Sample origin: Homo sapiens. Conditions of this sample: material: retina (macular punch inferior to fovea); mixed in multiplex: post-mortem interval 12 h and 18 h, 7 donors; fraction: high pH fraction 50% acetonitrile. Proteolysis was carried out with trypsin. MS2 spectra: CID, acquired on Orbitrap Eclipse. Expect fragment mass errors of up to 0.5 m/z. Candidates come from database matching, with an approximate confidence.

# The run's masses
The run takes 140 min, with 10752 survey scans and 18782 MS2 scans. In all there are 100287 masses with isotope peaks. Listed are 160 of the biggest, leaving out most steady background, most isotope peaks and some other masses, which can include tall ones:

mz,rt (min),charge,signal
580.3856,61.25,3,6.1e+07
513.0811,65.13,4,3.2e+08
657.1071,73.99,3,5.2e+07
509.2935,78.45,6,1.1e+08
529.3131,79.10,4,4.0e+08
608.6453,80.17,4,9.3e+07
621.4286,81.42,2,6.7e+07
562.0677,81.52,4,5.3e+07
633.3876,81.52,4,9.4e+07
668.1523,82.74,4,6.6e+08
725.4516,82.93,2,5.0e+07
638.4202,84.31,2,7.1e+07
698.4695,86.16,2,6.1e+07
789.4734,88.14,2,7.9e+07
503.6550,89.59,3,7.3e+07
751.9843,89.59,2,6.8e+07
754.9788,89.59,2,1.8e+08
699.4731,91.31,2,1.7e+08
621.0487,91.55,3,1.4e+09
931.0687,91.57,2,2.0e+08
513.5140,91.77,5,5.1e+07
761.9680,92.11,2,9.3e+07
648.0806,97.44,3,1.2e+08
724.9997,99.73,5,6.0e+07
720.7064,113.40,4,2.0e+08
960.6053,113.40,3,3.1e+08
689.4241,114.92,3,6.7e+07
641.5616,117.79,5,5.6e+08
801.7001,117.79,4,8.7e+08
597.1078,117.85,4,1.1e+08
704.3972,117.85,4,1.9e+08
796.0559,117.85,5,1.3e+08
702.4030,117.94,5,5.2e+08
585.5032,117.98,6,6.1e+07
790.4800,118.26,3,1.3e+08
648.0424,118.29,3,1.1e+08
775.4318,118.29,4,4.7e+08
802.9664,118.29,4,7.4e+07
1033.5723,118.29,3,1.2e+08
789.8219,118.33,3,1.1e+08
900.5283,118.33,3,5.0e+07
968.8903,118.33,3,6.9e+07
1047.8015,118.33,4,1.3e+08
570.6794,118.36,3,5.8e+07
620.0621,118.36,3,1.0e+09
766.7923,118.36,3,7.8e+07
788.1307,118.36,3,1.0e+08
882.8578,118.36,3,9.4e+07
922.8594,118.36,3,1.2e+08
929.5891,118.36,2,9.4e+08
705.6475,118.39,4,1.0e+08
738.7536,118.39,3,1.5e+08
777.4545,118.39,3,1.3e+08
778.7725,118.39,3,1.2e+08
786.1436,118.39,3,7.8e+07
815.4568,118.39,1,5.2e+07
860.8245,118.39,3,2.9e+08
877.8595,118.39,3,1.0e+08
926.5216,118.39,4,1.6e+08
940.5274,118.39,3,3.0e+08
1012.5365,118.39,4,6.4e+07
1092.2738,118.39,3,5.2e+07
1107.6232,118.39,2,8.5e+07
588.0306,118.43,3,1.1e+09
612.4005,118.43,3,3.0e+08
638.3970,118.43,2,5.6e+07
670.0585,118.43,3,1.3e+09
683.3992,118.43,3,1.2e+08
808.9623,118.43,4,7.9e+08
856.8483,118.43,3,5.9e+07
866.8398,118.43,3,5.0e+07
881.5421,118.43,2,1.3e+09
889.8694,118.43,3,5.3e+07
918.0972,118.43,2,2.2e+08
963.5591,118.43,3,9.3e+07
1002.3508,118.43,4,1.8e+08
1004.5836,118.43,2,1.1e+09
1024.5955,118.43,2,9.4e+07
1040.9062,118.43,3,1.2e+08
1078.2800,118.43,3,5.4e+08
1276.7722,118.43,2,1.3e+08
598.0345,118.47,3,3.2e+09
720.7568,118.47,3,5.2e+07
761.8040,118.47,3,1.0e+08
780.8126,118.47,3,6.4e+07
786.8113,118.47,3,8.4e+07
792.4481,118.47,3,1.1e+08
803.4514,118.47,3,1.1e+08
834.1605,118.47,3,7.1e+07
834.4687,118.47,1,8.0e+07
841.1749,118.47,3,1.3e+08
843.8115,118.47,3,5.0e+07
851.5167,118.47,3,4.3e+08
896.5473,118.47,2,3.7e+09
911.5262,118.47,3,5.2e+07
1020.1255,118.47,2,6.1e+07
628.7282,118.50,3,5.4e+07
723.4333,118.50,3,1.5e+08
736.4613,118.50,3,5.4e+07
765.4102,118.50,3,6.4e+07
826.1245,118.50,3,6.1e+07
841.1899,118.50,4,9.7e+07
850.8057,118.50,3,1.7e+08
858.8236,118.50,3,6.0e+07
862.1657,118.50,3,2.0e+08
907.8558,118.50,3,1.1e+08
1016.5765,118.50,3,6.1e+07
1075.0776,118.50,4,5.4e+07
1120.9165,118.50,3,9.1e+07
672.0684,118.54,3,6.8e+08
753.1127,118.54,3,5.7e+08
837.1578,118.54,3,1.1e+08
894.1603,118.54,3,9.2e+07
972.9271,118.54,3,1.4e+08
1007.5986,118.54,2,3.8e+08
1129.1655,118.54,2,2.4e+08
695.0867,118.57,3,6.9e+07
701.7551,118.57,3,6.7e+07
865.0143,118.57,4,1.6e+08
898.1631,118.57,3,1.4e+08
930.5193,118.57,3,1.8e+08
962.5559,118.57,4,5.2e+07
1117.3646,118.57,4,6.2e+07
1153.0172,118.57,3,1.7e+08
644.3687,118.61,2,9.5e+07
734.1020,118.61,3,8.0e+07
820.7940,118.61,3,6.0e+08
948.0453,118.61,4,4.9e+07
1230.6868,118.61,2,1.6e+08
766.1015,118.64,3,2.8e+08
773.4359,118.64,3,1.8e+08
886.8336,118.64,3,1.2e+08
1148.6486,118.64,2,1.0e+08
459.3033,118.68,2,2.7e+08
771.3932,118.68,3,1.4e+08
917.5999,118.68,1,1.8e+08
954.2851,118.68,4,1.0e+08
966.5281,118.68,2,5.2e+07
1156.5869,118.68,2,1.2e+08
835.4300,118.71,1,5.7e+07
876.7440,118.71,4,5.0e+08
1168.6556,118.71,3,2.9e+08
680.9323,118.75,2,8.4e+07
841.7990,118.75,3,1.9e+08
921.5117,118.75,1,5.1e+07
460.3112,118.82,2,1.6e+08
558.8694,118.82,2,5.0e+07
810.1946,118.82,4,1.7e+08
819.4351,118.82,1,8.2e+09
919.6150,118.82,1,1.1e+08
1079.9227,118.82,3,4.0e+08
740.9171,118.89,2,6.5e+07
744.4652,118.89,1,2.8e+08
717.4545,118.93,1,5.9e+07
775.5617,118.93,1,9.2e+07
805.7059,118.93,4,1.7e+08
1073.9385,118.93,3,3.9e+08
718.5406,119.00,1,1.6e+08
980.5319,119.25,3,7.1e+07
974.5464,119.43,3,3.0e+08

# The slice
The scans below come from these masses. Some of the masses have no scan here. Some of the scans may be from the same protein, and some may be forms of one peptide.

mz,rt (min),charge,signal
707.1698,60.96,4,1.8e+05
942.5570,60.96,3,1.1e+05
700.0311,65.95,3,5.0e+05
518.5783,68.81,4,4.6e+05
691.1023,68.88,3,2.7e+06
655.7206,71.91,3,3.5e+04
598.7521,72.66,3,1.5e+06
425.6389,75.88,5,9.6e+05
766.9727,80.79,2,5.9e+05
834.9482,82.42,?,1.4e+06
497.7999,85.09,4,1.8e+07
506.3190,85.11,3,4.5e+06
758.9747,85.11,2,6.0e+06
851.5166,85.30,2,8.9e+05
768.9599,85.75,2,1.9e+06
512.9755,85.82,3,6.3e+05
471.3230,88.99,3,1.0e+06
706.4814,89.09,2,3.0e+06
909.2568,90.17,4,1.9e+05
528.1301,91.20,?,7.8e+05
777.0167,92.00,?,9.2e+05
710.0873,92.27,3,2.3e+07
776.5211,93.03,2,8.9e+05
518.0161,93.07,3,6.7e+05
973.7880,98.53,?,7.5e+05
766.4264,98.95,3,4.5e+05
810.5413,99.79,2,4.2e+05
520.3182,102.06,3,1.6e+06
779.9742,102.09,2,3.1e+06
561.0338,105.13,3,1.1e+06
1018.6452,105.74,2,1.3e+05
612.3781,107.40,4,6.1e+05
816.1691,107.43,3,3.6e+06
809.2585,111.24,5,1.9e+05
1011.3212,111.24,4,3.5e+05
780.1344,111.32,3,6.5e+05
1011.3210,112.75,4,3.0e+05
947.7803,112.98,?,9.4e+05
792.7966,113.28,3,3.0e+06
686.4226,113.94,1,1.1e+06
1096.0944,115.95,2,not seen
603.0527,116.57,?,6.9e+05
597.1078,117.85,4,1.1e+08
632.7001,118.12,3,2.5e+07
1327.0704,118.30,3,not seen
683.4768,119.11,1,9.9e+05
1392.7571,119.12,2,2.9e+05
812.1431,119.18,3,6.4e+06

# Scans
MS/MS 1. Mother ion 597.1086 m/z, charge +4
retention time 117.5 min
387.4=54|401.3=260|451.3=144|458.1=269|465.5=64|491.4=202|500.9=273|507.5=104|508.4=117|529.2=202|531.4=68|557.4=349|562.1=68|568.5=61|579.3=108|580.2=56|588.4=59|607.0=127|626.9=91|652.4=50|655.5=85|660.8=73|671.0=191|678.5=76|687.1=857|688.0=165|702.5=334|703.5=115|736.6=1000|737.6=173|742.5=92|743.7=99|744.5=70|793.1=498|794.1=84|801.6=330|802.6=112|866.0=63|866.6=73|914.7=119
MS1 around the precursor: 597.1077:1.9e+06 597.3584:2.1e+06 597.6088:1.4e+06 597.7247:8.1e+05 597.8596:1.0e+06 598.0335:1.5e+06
Candidate sequences:
1. [TMTpro]-LLGNVLVC[Carbamidomethyl]VLAHHFGK[TMTpro] [99%]
Identified fragments:
m/z 451.3: y1
m/z 465.5: y5^2
m/z 491.4: y10^3 or y2-NH3
m/z 500.9: y6^2
m/z 508.4: y2
m/z 529.2: y11^3
m/z 531.4: b2
m/z 557.4: y7^2
m/z 588.4: b3
m/z 607.0: y8^2
m/z 626.9: b14^3
m/z 655.5: y3
m/z 687.1: y9^2
m/z 702.5: b4
m/z 703.5: b4 M+1
m/z 736.6: y10^2
m/z 793.1: y11^2
m/z 801.6: b5
m/z 802.6: b5 M+1
m/z 866.0: b13^2
m/z 914.7: b6

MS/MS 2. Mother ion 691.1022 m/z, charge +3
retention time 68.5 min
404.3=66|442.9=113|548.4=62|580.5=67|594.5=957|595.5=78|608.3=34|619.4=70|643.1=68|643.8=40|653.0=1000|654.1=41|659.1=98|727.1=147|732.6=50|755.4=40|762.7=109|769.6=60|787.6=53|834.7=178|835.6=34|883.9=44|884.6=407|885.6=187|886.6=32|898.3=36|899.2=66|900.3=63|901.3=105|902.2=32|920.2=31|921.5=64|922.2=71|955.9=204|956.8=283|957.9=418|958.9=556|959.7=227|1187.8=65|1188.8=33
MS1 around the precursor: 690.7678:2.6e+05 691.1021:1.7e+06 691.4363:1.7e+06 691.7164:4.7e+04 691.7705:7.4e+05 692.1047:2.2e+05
Candidate sequences:
1. [TMTpro]-VGFFK[TMTpro]PPAAK[TMTpro]P [99%]
Identified fragments:
m/z 404.3: b1
m/z 442.9: y6^2
m/z 548.4: y2
m/z 580.5: a3
m/z 594.5: b5^2
m/z 608.3: b3
m/z 619.4: y3
m/z 643.1: b6^2
m/z 653.0: b10^3
m/z 659.1: y7^2
m/z 727.1: b8^2
m/z 732.6: y8^2
m/z 755.4: b4
m/z 762.7: b9^2
m/z 787.6: y5
m/z 834.7: y10^2
m/z 884.6: y6
m/z 885.6: y6 M+1
m/z 1187.8: b5
m/z 1188.8: b5 M+1

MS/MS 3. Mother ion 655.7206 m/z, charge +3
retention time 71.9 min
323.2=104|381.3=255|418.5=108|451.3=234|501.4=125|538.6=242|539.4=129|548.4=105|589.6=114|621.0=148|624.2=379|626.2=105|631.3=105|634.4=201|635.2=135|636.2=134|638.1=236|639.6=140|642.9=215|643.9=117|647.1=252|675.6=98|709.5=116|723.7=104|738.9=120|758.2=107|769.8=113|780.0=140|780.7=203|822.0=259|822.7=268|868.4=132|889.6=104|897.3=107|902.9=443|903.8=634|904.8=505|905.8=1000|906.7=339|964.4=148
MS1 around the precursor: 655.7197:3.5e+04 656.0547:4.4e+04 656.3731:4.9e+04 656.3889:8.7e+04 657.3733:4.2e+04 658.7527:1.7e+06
Candidate sequences: unidentified

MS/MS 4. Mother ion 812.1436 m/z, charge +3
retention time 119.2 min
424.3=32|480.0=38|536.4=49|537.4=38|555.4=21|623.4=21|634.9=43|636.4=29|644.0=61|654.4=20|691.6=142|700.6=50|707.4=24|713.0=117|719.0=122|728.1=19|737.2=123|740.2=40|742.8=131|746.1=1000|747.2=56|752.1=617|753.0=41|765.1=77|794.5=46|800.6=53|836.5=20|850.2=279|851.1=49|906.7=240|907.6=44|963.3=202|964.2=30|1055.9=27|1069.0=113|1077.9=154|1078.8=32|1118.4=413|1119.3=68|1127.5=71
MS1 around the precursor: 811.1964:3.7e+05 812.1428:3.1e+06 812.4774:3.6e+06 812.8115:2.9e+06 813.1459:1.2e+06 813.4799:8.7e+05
Candidate sequences:
1. [TMTpro]-AELLQVLQSLEAVLIQTVY [60%]
Identified fragments:
m/z 623.4: y5
m/z 634.9: b9-H2O^2
m/z 644.0: b9^2
m/z 691.6: b10-H2O^2
m/z 700.6: b10^2
m/z 765.1: b11^2
m/z 800.6: b12^2
m/z 850.2: b13^2
m/z 906.7: b14^2 or y8
m/z 963.3: b15^2
m/z 1069.0: b17-H2O^2
m/z 1077.9: b17^2
m/z 1118.4: b18-H2O^2
m/z 1127.5: b18^2

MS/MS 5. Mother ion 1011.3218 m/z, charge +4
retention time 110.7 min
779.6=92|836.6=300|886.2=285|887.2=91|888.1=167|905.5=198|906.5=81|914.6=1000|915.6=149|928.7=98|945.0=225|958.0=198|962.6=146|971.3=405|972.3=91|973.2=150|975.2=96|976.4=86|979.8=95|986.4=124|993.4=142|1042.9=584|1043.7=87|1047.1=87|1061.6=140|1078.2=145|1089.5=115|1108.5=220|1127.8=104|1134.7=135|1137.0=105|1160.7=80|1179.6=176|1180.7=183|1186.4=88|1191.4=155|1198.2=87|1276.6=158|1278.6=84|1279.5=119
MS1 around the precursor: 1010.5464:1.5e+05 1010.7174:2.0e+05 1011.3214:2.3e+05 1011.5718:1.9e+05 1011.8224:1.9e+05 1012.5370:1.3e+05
Candidate sequences:
1. [TMTpro]-MVVTAVGVNSQTGIILTLLGVNEDDEGEK[TMTpro]K[TMTpro] [90%]
Identified fragments:
m/z 779.6: y8^2
m/z 836.6: y9^2
m/z 886.2: y10^2
m/z 888.1: b15^2
m/z 905.5: b6
m/z 906.5: b6 M+1
m/z 914.6: y11^2
m/z 962.6: b7
m/z 971.3: y12^2
m/z 1042.9: b18-H2O^2
m/z 1061.6: b8
m/z 1108.5: b19^2
m/z 1134.7: y15^2
m/z 1180.7: y5-H2O
m/z 1186.4: b21^2
m/z 1191.4: y16^2

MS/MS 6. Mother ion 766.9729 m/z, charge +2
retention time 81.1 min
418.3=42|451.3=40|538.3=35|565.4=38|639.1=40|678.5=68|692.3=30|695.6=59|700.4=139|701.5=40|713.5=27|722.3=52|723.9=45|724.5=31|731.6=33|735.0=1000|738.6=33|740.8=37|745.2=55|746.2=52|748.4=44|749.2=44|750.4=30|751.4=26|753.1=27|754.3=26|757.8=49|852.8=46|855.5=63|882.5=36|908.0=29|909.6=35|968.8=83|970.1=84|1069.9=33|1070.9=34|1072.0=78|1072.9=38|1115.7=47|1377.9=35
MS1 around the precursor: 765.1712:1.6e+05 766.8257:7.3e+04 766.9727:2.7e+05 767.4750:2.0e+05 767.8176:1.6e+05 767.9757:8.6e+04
Candidate sequences:
1. [TMTpro]-LFIGM[Oxidation]ISK[TMTpro] [99%]
Identified fragments:
m/z 418.3: b1
m/z 451.3: y1
m/z 538.3: y2
m/z 565.4: b2
m/z 678.5: b3
m/z 855.5: y5
m/z 882.5: b5
m/z 968.8: y6
m/z 1115.7: y7

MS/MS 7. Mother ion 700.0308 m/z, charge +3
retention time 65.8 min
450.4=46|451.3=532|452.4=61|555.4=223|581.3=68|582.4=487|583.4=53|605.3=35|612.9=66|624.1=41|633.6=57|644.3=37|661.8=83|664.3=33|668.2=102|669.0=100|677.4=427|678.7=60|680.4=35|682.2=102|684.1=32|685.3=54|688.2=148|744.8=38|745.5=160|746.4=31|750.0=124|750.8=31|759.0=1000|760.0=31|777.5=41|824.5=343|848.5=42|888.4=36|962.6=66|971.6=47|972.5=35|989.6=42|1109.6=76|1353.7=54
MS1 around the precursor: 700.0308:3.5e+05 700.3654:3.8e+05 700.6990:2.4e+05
Candidate sequences:
1. [TMTpro]-LTNSQNFDEYMK[TMTpro] [99%]
Identified fragments:
m/z 451.3: y1
m/z 452.4: y1 M+1
m/z 555.4: b7^2
m/z 582.4: y2
m/z 583.4: y2 M+1
m/z 612.9: b8^2
m/z 668.2: b9-H2O^2
m/z 677.4: b9^2
m/z 745.5: y3
m/z 746.4: y3 M+1
m/z 750.0: b10-H2O^2
m/z 759.0: b10^2
m/z 824.5: b11^2
m/z 848.5: b5
m/z 962.6: b6
m/z 989.6: y5
m/z 1109.6: b7
m/z 1353.7: b9

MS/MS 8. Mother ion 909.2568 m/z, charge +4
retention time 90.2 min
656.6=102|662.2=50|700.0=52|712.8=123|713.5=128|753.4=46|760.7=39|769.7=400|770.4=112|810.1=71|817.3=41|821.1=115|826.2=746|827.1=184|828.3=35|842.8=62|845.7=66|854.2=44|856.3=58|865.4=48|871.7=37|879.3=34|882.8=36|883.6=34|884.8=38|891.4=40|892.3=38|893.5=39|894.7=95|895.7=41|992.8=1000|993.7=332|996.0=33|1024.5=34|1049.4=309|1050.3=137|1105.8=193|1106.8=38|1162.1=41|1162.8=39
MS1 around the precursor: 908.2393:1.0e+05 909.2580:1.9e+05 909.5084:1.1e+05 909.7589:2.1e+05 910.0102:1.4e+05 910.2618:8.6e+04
Candidate sequences:
1. [TMTpro]-HIAQLAGNSDLILPVPAFNVIN[Deamidated]GGSHAGNK[TMTpro] [55%]
2. [TMTpro]-HIAQLAGNSDLILPVPAFN[Deamidated]VINGGSHAGNK[TMTpro] [15%]
3. [TMTpro]-HIAQLAGNSDLILPVPAFNVINGGSHAGN[Deamidated]K[TMTpro] [15%]
Identified fragments, assuming the first:
m/z 656.6: b10^2
m/z 712.8: b11^2
m/z 769.7: b12^2
m/z 826.2: b13^2
m/z 894.7: y15^2
m/z 992.8: y17^2
m/z 1049.4: y18^2
m/z 1105.8: y19^2

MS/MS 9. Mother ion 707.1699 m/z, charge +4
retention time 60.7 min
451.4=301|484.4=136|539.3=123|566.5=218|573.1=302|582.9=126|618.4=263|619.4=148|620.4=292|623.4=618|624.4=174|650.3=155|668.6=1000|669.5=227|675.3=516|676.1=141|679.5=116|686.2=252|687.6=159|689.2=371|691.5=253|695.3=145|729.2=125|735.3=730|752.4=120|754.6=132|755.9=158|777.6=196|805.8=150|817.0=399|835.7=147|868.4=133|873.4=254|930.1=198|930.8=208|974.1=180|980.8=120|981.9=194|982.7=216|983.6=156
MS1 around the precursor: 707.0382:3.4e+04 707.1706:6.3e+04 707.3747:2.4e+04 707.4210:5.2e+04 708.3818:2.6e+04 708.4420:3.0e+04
Candidate sequences:
1. [TMTpro]-QVGNVTK[TMTpro]PTVIISQEGDK[TMTpro] [99%]
Identified fragments:
m/z 451.4: y1
m/z 484.4: y6^2
m/z 566.5: y2
m/z 623.4: y3
m/z 624.4: y3 M+1
m/z 668.6: b7^2
m/z 752.4: y4
m/z 817.0: b10^2
m/z 930.1: b12^2

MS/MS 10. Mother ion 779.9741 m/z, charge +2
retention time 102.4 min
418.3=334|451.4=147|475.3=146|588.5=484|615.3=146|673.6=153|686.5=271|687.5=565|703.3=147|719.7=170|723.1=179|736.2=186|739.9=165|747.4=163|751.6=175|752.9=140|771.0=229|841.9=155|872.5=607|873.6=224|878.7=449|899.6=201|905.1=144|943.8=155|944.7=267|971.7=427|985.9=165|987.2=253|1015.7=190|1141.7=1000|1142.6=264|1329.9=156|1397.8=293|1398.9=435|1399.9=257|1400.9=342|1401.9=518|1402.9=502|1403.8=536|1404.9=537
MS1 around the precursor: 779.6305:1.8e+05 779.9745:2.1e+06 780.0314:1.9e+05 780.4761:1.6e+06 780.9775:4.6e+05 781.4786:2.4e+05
Candidate sequences:
1. [TMTpro]-LGLVWAALQGAR [99%]
Identified fragments:
m/z 418.3: b1
m/z 475.3: b2
m/z 588.5: b3
m/z 615.3: y6
m/z 686.5: y7
m/z 687.5: b4
m/z 771.0: prec-H2O^2
m/z 872.5: y8
m/z 873.6: b5
m/z 944.7: b6
m/z 971.7: y9
m/z 1015.7: b7
m/z 1141.7: y11
m/z 1142.6: y11 M+1

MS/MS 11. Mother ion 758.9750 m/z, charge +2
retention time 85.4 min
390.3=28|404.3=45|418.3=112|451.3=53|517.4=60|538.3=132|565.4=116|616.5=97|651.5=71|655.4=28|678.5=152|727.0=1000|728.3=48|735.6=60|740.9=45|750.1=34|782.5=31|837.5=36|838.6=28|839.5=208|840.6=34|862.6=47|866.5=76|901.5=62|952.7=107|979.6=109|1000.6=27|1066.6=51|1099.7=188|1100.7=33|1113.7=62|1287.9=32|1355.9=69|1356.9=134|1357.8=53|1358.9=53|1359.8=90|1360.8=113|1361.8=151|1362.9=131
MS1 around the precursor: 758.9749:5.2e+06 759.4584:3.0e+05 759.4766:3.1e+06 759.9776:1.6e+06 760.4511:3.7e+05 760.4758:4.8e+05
Against scan 6, the neutral mass is about 16.00 Da lighter. Recurring here: that scan's b1, b2, b3, y1 and y2. Shifted by that mass: that scan's b5 to 866.5, y5 to 839.5, y6 to 952.7, y7 to 1099.7.
Candidate sequences:
1. [TMTpro]-LFIGMISK[TMTpro] [99%]
Identified fragments:
m/z 390.3: a1
m/z 418.3: b1
m/z 451.3: y1
m/z 538.3: y2
m/z 565.4: b2
m/z 651.5: y3
m/z 678.5: b3
m/z 735.6: b4
m/z 750.1: prec-H2O^2
m/z 782.5: y4
m/z 839.5: y5
m/z 840.6: y5 M+1
m/z 866.5: b5
m/z 952.7: y6
m/z 979.6: b6
m/z 1066.6: b7
m/z 1099.7: y7
m/z 1100.7: y7 M+1

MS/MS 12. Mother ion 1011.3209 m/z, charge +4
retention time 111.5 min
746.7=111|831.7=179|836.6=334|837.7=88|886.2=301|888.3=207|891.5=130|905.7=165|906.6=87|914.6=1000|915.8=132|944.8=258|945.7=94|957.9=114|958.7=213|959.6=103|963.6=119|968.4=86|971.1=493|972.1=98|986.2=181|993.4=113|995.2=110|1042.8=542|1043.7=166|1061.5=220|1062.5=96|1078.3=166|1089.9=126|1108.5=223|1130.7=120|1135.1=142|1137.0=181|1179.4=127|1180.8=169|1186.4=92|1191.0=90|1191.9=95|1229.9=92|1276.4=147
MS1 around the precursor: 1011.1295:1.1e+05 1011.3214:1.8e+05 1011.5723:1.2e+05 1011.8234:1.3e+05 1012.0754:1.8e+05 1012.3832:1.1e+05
Same precursor as scan 5. The peaks in common include that scan's b8, b15^2, b19^2, b21^2, y9^2, y10^2, y11^2 and y12^2.
Candidate sequences:
1. [TMTpro]-MVVTAVGVNSQTGIILTLLGVNEDDEGEK[TMTpro]K[TMTpro] [90%]
Identified fragments:
m/z 836.6: y9^2
m/z 886.2: y10^2
m/z 888.3: b15^2
m/z 914.6: y11^2
m/z 944.8: b16^2
m/z 971.1: y12^2
m/z 995.2: b17^2
m/z 1042.8: b18-H2O^2
m/z 1061.5: b8
m/z 1062.5: b8 M+1
m/z 1078.3: y14^2
m/z 1108.5: b19^2
m/z 1180.8: y5-H2O
m/z 1186.4: b21^2
m/z 1276.4: y18^2

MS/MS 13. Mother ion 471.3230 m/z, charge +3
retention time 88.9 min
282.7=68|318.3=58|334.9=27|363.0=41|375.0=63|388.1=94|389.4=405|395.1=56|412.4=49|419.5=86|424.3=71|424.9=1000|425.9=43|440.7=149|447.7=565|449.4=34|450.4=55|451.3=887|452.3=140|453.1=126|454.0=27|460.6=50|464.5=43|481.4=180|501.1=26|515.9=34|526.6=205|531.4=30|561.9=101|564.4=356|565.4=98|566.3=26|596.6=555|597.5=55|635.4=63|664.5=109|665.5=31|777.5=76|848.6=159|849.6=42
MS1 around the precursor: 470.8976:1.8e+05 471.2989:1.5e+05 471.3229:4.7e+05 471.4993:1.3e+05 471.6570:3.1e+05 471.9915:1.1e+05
Candidate sequences:
1. [TMTpro]-FLVIALK[TMTpro] [99%]
Identified fragments:
m/z 282.7: y2^2
m/z 318.3: y3^2
m/z 375.0: y4^2
m/z 389.4: b4^2
m/z 451.3: y1
m/z 564.4: y2
m/z 635.4: y3
m/z 664.5: b3
m/z 665.5: b3 M+1
m/z 777.5: b4
m/z 848.6: b5
m/z 849.6: b5 M+1

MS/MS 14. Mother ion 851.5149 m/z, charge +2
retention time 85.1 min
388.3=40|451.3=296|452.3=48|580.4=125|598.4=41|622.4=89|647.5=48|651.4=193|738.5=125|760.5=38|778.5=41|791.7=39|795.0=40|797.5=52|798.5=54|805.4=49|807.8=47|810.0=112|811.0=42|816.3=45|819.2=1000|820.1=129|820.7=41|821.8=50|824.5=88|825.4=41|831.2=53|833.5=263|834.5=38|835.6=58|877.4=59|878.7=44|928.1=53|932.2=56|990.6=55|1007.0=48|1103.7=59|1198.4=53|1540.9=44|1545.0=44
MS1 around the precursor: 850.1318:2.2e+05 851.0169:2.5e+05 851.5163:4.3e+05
Candidate sequences:
1. [TMTpro]-FLTINIMNK[TMTpro] [65%]
2. [TMTpro]-LSSWVLLM[Oxidation]K[TMTpro] at M+1 [10%]
Identified fragments, assuming the first:
m/z 451.3: y1

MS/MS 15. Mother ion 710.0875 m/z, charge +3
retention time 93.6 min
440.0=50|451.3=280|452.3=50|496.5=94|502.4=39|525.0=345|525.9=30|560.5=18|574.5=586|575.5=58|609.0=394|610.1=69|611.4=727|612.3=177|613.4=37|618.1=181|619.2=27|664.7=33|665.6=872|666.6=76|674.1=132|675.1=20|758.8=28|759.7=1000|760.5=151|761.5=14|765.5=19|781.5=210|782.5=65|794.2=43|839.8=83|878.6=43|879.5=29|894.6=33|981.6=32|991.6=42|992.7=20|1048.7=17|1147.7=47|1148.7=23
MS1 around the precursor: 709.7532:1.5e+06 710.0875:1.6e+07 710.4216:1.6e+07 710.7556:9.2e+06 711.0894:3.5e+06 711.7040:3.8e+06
Candidate sequences:
1. [TMTpro]-FGANAILGVSLAVC[Carbamidomethyl]K[TMTpro] [99%]
Identified fragments:
m/z 451.3: y1
m/z 452.3: b1
m/z 496.5: b7^2
m/z 525.0: b8^2
m/z 574.5: b9^2
m/z 609.0: b10-H2O^2
m/z 611.4: y2
m/z 612.3: y2 M+1
m/z 618.1: b10^2
m/z 665.6: b11-H2O^2
m/z 759.7: b13^2
m/z 765.5: b5
m/z 781.5: y4
m/z 782.5: y4 M+1
m/z 839.8: b14^2
m/z 878.6: b6
m/z 879.5: b6 M+1
m/z 894.6: y5
m/z 981.6: y6
m/z 991.6: b7
m/z 992.7: b7 M+1
m/z 1048.7: b8
m/z 1147.7: b9
m/z 1148.7: b9 M+1

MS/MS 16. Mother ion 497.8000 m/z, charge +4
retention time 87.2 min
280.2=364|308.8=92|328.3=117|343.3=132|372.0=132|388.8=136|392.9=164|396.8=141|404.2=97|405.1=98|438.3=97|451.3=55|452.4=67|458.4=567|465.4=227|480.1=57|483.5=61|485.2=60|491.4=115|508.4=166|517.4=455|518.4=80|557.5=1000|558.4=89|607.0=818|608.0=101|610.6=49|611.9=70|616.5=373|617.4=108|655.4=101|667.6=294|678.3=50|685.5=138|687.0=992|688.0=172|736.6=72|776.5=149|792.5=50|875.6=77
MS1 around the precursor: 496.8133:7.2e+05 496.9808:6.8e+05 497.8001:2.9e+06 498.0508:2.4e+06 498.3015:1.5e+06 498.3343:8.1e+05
Relative to scan 1, this peptide measures about 397.23 Da lighter. Shared peaks include that scan's y1, y2, y3, y5^2, y7^2, y8^2, y9^2 and y10^2. Moved by the same mass, divided by the ion's charge: scan 1's b5 to 404.2 (b1 here), b6 to 517.4 (b2 here), b13^2 to 667.6 (b9^2 here).
Candidate sequences:
1. [TMTpro]-VLVC[Carbamidomethyl]VLAHHFGK[TMTpro] [99%]
Identified fragments:
m/z 328.3: y3^2
m/z 372.0: y7^3
m/z 396.8: y4^2
m/z 404.2: b1
m/z 405.1: y8^3
m/z 451.3: y1
m/z 458.4: y9^3
m/z 465.4: y5^2
m/z 491.4: y10^3 or y2-NH3
m/z 508.4: y2
m/z 517.4: b2
m/z 518.4: b2 M+1
m/z 557.5: y7^2
m/z 607.0: y8^2
m/z 616.5: b3
m/z 617.4: b3 M+1
m/z 655.4: y3
m/z 667.6: b9^2
m/z 687.0: y9^2
m/z 736.6: y10^2
m/z 776.5: b4
m/z 792.5: y4
m/z 875.6: b5

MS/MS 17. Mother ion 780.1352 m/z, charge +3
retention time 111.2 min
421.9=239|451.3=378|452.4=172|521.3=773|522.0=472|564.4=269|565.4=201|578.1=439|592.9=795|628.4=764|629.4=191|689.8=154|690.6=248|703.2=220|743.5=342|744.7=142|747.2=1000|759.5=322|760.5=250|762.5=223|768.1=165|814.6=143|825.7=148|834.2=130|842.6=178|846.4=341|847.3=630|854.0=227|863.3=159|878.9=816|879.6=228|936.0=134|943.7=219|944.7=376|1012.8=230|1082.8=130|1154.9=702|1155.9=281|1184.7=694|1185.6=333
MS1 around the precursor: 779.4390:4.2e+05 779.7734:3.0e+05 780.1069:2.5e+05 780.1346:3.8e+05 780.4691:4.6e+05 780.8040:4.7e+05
Candidate sequences:
1. [TMTpro]-VLLLVQALPQISMPQEVR [90%]
Identified fragments:
m/z 421.9: b5^2
m/z 592.9: y10^2
m/z 628.4: y5
m/z 629.4: y5 M+1
m/z 690.6: b10^2
m/z 743.5: b4
m/z 747.2: b11^2
m/z 759.5: y6
m/z 814.6: a5
m/z 842.6: b5
m/z 846.4: y7
m/z 847.3: b13-H2O^2
m/z 1082.8: b17^2
m/z 1154.9: b8
m/z 1155.9: b8 M+1
m/z 1184.7: y10
m/z 1185.6: y10 M+1

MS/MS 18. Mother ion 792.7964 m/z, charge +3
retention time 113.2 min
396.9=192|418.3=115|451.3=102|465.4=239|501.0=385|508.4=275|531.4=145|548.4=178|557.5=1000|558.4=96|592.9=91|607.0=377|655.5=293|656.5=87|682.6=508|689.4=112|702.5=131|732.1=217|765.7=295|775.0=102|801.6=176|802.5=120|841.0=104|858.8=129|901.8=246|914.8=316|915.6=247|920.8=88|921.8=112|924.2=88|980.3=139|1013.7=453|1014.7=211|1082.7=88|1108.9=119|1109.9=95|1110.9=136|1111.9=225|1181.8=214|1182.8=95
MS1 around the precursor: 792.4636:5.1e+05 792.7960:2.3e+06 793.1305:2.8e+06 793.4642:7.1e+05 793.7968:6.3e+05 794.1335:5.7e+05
Compared with scan 1, this peptide measures about 9.04 Da lighter. The peaks in common include scan 1's b5, y1, y2, y3, y5^2, y6^2, y7^2 and y8^2. Shifted by that mass, divided by the ion's charge: that scan's y9^2 to 682.6, y10^2 to 732.1.
Candidate sequences:
1. [TMTpro]-LLGNVLVC[Trioxidation]VLAHHFGK[TMTpro] [85%]
Identified fragments:
m/z 396.9: y4^2
m/z 418.3: b1
m/z 451.3: y1
m/z 465.4: y5^2
m/z 501.0: y6^2
m/z 508.4: y2
m/z 531.4: b2
m/z 557.5: y7^2
m/z 607.0: y8^2
m/z 655.5: y3
m/z 656.5: y3 M+1
m/z 682.6: y9^2
m/z 702.5: b4
m/z 732.1: y10^2
m/z 801.6: b5
m/z 980.3: y15^2
m/z 1013.7: b7
m/z 1014.7: b7 M+1

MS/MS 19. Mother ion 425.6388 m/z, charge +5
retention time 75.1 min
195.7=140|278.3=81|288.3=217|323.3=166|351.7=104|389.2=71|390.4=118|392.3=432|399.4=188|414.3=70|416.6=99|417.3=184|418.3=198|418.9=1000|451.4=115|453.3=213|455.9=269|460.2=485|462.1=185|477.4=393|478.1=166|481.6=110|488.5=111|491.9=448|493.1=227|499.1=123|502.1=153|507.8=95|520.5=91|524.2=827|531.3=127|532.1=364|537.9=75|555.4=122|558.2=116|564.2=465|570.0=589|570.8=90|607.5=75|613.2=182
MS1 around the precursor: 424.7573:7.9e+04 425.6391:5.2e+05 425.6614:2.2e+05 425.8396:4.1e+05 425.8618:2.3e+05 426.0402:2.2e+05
Candidate sequences: no peptide assigned

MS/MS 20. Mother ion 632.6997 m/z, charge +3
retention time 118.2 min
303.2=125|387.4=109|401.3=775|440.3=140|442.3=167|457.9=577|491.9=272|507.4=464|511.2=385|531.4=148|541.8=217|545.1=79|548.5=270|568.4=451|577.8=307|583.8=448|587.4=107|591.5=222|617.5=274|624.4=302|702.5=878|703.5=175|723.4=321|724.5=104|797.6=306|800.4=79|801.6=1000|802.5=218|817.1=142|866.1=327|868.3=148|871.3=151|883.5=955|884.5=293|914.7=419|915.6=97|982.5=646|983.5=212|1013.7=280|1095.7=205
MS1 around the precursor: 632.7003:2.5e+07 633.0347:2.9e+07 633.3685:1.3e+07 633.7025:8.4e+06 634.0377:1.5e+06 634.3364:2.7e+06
Against scan 1, the neutral mass is about 489.33 Da lighter. Shared peaks include that scan's b2, b4, b5, b6 and b13^2. Moved by the same mass, divided by the ion's charge: that scan's y9^2 to 442.3 (y7^2 here), y10^2 to 491.9 (y8^2 here), y11^2 to 548.5 (y9^2 here).
Candidate sequences:
1. [TMTpro]-LLGNVLVC[Carbamidomethyl]VLAHHF [99%]
Identified fragments:
m/z 303.2: y2
m/z 440.3: y3
m/z 442.3: y7^2
m/z 491.9: y8^2
m/z 507.4: b7^2
m/z 511.2: y4
m/z 531.4: b2
m/z 548.5: y9^2
m/z 577.8: b13^3
m/z 587.4: b8^2
m/z 624.4: y5
m/z 702.5: b4
m/z 703.5: b4 M+1
m/z 723.4: y6
m/z 724.5: y6 M+1
m/z 797.6: b12^2
m/z 801.6: b5
m/z 802.5: b5 M+1
m/z 866.1: b13^2
m/z 883.5: y7
m/z 884.5: y7 M+1
m/z 914.7: b6
m/z 915.6: b6 M+1
m/z 982.5: y8
m/z 983.5: y8 M+1
m/z 1013.7: b7
m/z 1095.7: y9

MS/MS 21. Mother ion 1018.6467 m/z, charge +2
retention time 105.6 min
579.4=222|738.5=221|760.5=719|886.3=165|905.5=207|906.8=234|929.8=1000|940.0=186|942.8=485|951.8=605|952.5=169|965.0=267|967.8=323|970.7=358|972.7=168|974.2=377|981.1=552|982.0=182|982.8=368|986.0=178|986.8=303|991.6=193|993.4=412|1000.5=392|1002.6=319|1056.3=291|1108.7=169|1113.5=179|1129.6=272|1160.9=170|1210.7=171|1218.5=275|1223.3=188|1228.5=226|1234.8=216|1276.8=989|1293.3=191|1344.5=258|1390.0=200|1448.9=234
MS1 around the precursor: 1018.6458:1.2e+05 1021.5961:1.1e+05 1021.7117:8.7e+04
Candidate sequences:
1. [TMTpro]-AGTLLPVIQFLQK[TMTpro] [90%]
Identified fragments:
m/z 579.4: y2
m/z 760.5: b5
m/z 967.8: y5
m/z 1276.8: y8
m/z 1390.0: y9

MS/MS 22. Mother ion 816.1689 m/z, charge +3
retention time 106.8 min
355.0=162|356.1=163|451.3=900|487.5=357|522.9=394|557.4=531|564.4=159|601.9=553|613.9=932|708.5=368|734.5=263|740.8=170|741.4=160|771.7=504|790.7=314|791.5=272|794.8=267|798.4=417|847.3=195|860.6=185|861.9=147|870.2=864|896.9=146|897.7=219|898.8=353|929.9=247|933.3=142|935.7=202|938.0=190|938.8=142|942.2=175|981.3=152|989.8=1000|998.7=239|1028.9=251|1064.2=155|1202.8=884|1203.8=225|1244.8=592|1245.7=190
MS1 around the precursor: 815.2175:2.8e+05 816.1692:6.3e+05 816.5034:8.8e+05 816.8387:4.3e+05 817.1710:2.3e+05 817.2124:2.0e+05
Candidate sequences:
1. [TMTpro]-ASVLGQLASLPGLNLGSLK[TMTpro] [90%]
Identified fragments:
m/z 355.0: y4^2
m/z 451.3: y1
m/z 487.5: b7^2
m/z 522.9: b8^2
m/z 557.4: b9-H2O^2
m/z 564.4: y2
m/z 601.9: y9^2
m/z 613.9: b10-H2O^2
m/z 708.5: y4
m/z 860.6: b6
m/z 870.2: b15^2
m/z 898.8: b16^2
m/z 933.3: b17-H2O^2
m/z 935.7: y6
m/z 942.2: b17^2
m/z 989.8: b18-H2O^2
m/z 998.7: b18^2
m/z 1202.8: y9
m/z 1203.8: y9 M+1
m/z 1244.8: b10
m/z 1245.7: b10 M+1

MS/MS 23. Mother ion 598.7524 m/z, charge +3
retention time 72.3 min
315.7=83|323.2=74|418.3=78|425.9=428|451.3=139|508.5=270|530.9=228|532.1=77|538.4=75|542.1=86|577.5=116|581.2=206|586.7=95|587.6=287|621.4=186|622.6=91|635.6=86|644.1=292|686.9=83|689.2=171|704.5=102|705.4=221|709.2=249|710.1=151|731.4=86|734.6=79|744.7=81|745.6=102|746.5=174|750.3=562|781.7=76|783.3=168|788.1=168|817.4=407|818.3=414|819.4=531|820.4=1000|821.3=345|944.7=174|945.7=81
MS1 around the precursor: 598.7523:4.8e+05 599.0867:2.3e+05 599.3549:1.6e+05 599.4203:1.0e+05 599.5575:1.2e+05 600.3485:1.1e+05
Candidate sequences:
1. [TMTpro]-LK[TMTpro]PLILGK[TMTpro] [99%]
Identified fragments:
m/z 418.3: b1
m/z 425.9: b2^2
m/z 451.3: y1
m/z 508.5: y2
m/z 530.9: b4^2
m/z 587.6: b5^2
m/z 621.4: y3
m/z 622.6: y3 M+1
m/z 644.1: b6^2
m/z 689.2: y7^2
m/z 734.6: y4
m/z 944.7: y6
m/z 945.7: y6 M+1

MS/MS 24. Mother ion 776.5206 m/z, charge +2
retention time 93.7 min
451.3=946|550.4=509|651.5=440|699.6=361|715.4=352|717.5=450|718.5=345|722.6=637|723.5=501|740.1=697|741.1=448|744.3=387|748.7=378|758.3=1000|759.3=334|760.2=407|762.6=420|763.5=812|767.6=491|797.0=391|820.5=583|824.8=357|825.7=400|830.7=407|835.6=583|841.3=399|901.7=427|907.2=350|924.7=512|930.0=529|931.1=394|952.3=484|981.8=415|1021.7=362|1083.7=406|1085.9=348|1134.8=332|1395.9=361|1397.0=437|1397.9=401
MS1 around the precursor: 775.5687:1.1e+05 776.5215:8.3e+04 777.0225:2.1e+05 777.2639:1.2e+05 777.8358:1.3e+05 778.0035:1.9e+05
Candidate sequences:
1. [TMTpro]-LLSVLATVK[TMTpro] [99%]
Identified fragments:
m/z 451.3: y1
m/z 550.4: y2
m/z 651.5: y3
m/z 717.5: b4
m/z 722.6: y4
m/z 767.6: prec-H2O^2
m/z 830.7: b5
m/z 835.6: y5
m/z 901.7: b6
m/z 1021.7: y7
m/z 1083.7: b8-H2O
m/z 1134.8: y8

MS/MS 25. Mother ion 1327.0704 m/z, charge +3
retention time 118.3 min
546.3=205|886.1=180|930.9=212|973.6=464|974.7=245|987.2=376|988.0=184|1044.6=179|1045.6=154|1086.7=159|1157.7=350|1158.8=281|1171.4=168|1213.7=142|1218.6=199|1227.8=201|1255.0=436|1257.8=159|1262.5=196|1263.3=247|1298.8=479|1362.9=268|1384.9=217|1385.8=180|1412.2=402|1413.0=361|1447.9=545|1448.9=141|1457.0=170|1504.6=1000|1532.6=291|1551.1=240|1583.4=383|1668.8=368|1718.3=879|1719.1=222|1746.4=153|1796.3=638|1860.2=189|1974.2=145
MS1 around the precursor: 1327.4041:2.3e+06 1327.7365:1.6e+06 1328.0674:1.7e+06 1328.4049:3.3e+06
Candidate sequences:
1. [TMTpro]-HLGTFLAPSC[Carbamidomethyl]QFPVLPQAALAAGAVALGTGLVGVGASR [90%]
Identified fragments:
m/z 546.3: y6
m/z 930.9: b14^2
m/z 973.6: y11 or b6
m/z 987.2: b15^2
m/z 1044.6: b7
m/z 1086.7: y12
m/z 1157.7: y13
m/z 1218.6: b20-H2O^2 or b20-NH3^2
m/z 1262.5: b21^2
m/z 1384.9: y16
m/z 1385.8: y16 M+1
m/z 1412.2: b25^2
m/z 1532.6: b28^2
m/z 1746.4: b33^2

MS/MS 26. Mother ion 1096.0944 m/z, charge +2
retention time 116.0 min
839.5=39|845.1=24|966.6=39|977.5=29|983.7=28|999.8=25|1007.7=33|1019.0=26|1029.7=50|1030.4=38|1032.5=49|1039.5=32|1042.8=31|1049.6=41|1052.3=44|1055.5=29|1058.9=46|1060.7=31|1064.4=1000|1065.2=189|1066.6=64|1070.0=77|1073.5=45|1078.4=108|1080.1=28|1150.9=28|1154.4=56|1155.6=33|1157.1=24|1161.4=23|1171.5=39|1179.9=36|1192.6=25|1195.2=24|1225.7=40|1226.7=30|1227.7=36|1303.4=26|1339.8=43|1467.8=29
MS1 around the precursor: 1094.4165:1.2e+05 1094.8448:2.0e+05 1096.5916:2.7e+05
Candidate sequences:
1. [TMTpro]-AM[Oxidation]TTGAIAAMLSTILYSR [60%]
Identified fragments:
m/z 839.5: y7
m/z 966.6: b7
m/z 1066.6: y9-NH3
m/z 1225.7: y11
m/z 1226.7: y11 M+1

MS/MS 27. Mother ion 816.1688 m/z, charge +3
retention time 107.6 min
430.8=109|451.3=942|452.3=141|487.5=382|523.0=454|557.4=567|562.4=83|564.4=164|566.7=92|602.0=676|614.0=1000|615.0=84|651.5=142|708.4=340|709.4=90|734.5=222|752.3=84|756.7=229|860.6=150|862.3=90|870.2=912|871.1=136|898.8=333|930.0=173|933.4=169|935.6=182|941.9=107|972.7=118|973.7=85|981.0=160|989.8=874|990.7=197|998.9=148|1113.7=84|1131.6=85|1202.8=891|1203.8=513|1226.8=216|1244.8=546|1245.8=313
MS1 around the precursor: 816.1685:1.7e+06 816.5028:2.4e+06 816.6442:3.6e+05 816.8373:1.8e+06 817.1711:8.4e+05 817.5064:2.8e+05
The same precursor as scan 22. The peaks in common include that scan's b16^2, b18^2, y1, y2, y4, y6, y9 and y9^2.
Candidate sequences:
1. [TMTpro]-ASVLGQLASLPGLNLGSLK[TMTpro] [99%]
Identified fragments:
m/z 430.8: b6^2
m/z 451.3: y1
m/z 452.3: y1 M+1
m/z 487.5: b7^2
m/z 523.0: b8^2
m/z 557.4: b9-H2O^2
m/z 562.4: b3
m/z 564.4: y2
m/z 566.7: b9^2
m/z 602.0: y9^2
m/z 614.0: b10-H2O^2
m/z 651.5: y3
m/z 708.4: y4
m/z 709.4: y4 M+1
m/z 756.7: b13^2
m/z 860.6: b6
m/z 870.2: b15^2
m/z 898.8: b16^2
m/z 935.6: y6
m/z 989.8: b18-H2O^2
m/z 998.9: b18^2
m/z 1131.6: b9
m/z 1202.8: y9
m/z 1203.8: y9 M+1
m/z 1226.8: b10-H2O
m/z 1244.8: b10
m/z 1245.8: b10 M+1

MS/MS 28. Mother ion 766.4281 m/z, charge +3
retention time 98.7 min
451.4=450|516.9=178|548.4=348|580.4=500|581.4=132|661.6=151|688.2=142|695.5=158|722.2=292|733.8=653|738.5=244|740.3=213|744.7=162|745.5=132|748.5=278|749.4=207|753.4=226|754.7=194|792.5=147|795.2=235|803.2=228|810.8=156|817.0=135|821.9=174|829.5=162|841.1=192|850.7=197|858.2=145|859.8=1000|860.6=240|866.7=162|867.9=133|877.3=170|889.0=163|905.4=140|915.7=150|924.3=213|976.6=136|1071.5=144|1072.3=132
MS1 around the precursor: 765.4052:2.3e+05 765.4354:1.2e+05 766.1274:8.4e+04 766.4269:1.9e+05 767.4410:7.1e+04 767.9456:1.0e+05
Candidate sequences:
1. [TMTpro]-ILC[Carbamidomethyl]WVMTGPQNLEK[TMTpro] [90%]
Identified fragments:
m/z 451.4: y1
m/z 516.9: y6^2
m/z 580.4: y2
m/z 581.4: y2 M+1
m/z 661.6: y9^2
m/z 803.2: b11^2
m/z 850.7: b12-H2O^2
m/z 859.8: b12^2
m/z 877.3: b4
m/z 924.3: b13^2
m/z 976.6: b5

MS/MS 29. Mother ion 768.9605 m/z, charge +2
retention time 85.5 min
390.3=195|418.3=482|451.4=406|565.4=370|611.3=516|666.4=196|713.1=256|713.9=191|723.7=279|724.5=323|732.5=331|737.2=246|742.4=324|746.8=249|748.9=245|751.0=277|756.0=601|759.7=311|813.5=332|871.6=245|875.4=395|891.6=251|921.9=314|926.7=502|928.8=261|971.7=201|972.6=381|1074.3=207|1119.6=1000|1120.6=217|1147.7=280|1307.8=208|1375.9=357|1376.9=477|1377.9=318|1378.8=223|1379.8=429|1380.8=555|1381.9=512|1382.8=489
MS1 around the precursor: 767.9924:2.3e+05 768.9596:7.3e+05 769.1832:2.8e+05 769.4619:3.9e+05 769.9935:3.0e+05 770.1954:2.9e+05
Candidate sequences:
1. [TMTpro]-IFTFIC[Carbamidomethyl]K[TMTpro] [99%]
Identified fragments:
m/z 390.3: a1
m/z 418.3: b1
m/z 451.4: y1
m/z 565.4: b2
m/z 611.3: y2
m/z 666.4: b3
m/z 724.5: y3
m/z 759.7: prec-H2O^2
m/z 813.5: b4
m/z 871.6: y4
m/z 926.7: b5
m/z 972.6: y5
m/z 1119.6: y6
m/z 1120.6: y6 M+1

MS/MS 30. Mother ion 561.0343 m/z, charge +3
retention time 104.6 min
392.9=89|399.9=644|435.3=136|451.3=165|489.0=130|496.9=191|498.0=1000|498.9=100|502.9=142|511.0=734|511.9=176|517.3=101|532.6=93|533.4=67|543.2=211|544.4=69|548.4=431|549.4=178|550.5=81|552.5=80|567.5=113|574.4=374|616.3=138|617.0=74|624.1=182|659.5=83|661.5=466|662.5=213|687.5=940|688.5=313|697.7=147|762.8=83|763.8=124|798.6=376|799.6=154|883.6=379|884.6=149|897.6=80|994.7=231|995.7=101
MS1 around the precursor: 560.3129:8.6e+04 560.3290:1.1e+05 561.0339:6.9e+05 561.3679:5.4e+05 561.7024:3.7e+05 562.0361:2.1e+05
Candidate sequences:
1. [TMTpro]-LVGLPVHLLFLR [99%]
Identified fragments:
m/z 399.9: y6^2
m/z 435.3: y3
m/z 498.0: y8^2
m/z 511.0: b7^2
m/z 517.3: b2
m/z 548.4: y4
m/z 549.4: y4 M+1
m/z 567.5: b8^2
m/z 574.4: b3
m/z 624.1: b9^2
m/z 659.5: a4
m/z 661.5: y5
m/z 662.5: y5 M+1
m/z 687.5: b4
m/z 688.5: b4 M+1
m/z 697.7: b10^2
m/z 798.6: y6
m/z 799.6: y6 M+1
m/z 883.6: b6
m/z 884.6: b6 M+1
m/z 897.6: y7
m/z 994.7: y8
m/z 995.7: y8 M+1

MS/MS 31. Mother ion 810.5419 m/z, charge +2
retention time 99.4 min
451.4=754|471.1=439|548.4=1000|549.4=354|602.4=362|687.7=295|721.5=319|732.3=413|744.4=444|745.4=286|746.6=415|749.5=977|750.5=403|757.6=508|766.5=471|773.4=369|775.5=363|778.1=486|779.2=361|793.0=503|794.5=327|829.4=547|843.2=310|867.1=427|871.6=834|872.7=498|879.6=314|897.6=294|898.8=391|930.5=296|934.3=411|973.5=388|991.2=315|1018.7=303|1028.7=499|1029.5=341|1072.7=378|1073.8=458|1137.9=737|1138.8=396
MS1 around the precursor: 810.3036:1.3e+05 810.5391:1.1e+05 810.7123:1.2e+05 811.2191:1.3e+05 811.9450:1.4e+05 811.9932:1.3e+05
Candidate sequences:
1. [TMTpro]-LALFPLLPK[TMTpro] [98%]
Identified fragments:
m/z 451.4: y1
m/z 548.4: y2
m/z 549.4: y2 M+1
m/z 602.4: b3
m/z 749.5: b4
m/z 750.5: b4 M+1
m/z 871.6: y5
m/z 872.7: y5 M+1
m/z 1018.7: y6
m/z 1072.7: b7

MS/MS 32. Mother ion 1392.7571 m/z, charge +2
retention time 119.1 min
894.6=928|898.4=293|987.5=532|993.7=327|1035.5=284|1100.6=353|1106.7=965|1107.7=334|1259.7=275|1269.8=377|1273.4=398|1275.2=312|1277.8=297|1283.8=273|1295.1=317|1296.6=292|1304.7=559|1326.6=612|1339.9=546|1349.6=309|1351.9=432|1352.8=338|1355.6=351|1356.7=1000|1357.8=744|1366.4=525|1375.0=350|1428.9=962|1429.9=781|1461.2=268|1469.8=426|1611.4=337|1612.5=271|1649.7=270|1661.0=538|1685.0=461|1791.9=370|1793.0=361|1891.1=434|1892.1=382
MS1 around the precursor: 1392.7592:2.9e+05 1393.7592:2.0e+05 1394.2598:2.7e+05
Candidate sequences:
1. [Acetyl]-MNLDSLSLALSQISYLVDNLTK[TMTpro] [90%]
Identified fragments:
m/z 894.6: y5
m/z 898.4: b8-H2O
m/z 987.5: b9
m/z 993.7: y6
m/z 1035.5: y16^2
m/z 1100.6: b10
m/z 1106.7: y7
m/z 1107.7: y7 M+1
m/z 1269.8: y8
m/z 1356.7: y9
m/z 1357.8: y9 M+1
m/z 1428.9: b13
m/z 1429.9: b13 M+1
m/z 1469.8: y10
m/z 1685.0: y12
m/z 1791.9: b16
m/z 1793.0: b16 M+1
m/z 1891.1: b17
m/z 1892.1: b17 M+1

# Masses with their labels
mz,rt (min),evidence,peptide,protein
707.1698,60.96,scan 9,[TMTpro]-QVGNVTK[TMTpro]PTVIISQEGDK[TMTpro],FABP7
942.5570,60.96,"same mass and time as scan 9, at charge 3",[TMTpro]-QVGNVTK[TMTpro]PTVIISQEGDK[TMTpro],FABP7
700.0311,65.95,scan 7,[TMTpro]-LTNSQNFDEYMK[TMTpro],FABP7
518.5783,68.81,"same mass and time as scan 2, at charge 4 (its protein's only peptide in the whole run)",[TMTpro]-VGFFK[TMTpro]PPAAK[TMTpro]P,FAM210B (rests on one peptide)
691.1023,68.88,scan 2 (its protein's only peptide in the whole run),[TMTpro]-VGFFK[TMTpro]PPAAK[TMTpro]P,FAM210B (rests on one peptide)
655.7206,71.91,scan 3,unassigned,-
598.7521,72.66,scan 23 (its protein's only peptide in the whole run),[TMTpro]-LK[TMTpro]PLILGK[TMTpro],ABCA7 (rests on one peptide)
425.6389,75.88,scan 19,unassigned,-
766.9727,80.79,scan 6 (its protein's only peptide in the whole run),[TMTpro]-LFIGM[Oxidation]ISK[TMTpro],CELF1 (rests on one peptide)
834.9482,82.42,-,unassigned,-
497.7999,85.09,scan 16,[TMTpro]-VLVC[Carbamidomethyl]VLAHHFGK[TMTpro],HBB (or a close relative)
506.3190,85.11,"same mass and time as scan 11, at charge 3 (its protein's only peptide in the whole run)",[TMTpro]-LFIGMISK[TMTpro],CELF1 (rests on one peptide)
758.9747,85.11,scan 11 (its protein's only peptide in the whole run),[TMTpro]-LFIGMISK[TMTpro],CELF1 (rests on one peptide)
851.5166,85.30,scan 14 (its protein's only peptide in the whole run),[TMTpro]-FLTINIMNK[TMTpro] (uncertain),"PREPL, if the peptide is right (rests on one peptide)"
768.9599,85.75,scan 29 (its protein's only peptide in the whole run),[TMTpro]-IFTFIC[Carbamidomethyl]K[TMTpro],GULP1 (rests on one peptide)
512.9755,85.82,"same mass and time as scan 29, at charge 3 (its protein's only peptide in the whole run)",[TMTpro]-IFTFIC[Carbamidomethyl]K[TMTpro],GULP1 (rests on one peptide)
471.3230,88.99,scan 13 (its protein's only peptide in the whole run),[TMTpro]-FLVIALK[TMTpro],TNIK (or a close relative) (rests on one peptide)
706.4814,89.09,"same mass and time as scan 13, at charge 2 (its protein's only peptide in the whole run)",[TMTpro]-FLVIALK[TMTpro],TNIK (or a close relative) (rests on one peptide)
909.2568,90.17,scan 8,[TMTpro]-HIAQLAGNSDLILPVPAFNVIN[Deamidated]GGSHAGNK[TMTpro] (site uncertain),ENO2
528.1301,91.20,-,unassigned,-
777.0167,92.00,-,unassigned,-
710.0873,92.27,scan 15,[TMTpro]-FGANAILGVSLAVC[Carbamidomethyl]K[TMTpro],ENO2 (or a close relative)
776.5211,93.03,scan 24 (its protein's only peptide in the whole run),[TMTpro]-LLSVLATVK[TMTpro],FAM20B (rests on one peptide)
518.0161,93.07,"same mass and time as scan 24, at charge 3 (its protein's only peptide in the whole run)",[TMTpro]-LLSVLATVK[TMTpro],FAM20B (rests on one peptide)
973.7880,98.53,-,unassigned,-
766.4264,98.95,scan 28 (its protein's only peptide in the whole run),[TMTpro]-ILC[Carbamidomethyl]WVMTGPQNLEK[TMTpro],C1GALT1 (rests on one peptide)
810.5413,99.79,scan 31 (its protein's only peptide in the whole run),[TMTpro]-LALFPLLPK[TMTpro],ZBED1 (rests on one peptide)
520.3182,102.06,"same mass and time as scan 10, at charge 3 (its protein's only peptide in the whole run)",[TMTpro]-LGLVWAALQGAR,LAMA5 (rests on one peptide)
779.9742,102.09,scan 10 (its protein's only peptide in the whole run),[TMTpro]-LGLVWAALQGAR,LAMA5 (rests on one peptide)
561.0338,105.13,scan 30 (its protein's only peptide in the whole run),[TMTpro]-LVGLPVHLLFLR,C6orf136 (rests on one peptide)
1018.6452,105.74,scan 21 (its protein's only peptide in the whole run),[TMTpro]-AGTLLPVIQFLQK[TMTpro],PWP2 (rests on one peptide)
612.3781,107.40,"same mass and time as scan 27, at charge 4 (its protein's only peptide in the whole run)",[TMTpro]-ASVLGQLASLPGLNLGSLK[TMTpro],CPLX3 (rests on one peptide)
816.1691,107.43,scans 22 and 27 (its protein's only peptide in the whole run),[TMTpro]-ASVLGQLASLPGLNLGSLK[TMTpro],CPLX3 (rests on one peptide)
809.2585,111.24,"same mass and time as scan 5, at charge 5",[TMTpro]-MVVTAVGVNSQTGIILTLLGVNEDDEGEK[TMTpro]K[TMTpro],ATP2B4
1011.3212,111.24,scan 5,[TMTpro]-MVVTAVGVNSQTGIILTLLGVNEDDEGEK[TMTpro]K[TMTpro],ATP2B4
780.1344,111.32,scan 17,[TMTpro]-VLLLVQALPQISMPQEVR,HSPG2
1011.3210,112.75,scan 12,[TMTpro]-MVVTAVGVNSQTGIILTLLGVNEDDEGEK[TMTpro]K[TMTpro],ATP2B4
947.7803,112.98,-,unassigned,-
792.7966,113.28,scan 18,[TMTpro]-LLGNVLVC[Trioxidation]VLAHHFGK[TMTpro],HBB (or a close relative)
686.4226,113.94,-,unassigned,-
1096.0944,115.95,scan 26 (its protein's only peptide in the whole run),[TMTpro]-AM[Oxidation]TTGAIAAMLSTILYSR (uncertain),"PSMB1, if the peptide is right (rests on one peptide)"
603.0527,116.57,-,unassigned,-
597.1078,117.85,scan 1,[TMTpro]-LLGNVLVC[Carbamidomethyl]VLAHHFGK[TMTpro],HBB (or a close relative)
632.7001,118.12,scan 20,[TMTpro]-LLGNVLVC[Carbamidomethyl]VLAHHF,HBB (or a close relative)
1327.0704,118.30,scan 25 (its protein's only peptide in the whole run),[TMTpro]-HLGTFLAPSC[Carbamidomethyl]QFPVLPQAALAAGAVALGTGLVGVGASR,ROM1 (rests on one peptide)
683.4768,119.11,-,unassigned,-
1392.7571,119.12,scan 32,[Acetyl]-MNLDSLSLALSQISYLVDNLTK[TMTpro],CNOT1
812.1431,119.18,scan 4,[TMTpro]-AELLQVLQSLEAVLIQTVY (uncertain),"HSPG2, if the peptide is right"

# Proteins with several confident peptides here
- Scans 1, 16, 18 and 20: 3 peptides of Hemoglobin subunit beta (HBB, P68871). These scans cover residues 106-121 of its 147 residues.
- Scans 7 and 9: 2 peptides of Fatty acid-binding protein, brain (FABP7, O15540). These scans cover residues 11-22 and 32-49 of its 132 residues.
- Scans 8 and 15: 2 peptides of Gamma-enolase (ENO2, P09104). These scans cover residues 106-120 and 133-162 of its 434 residues. 1 of the peptides could also come from a close relative.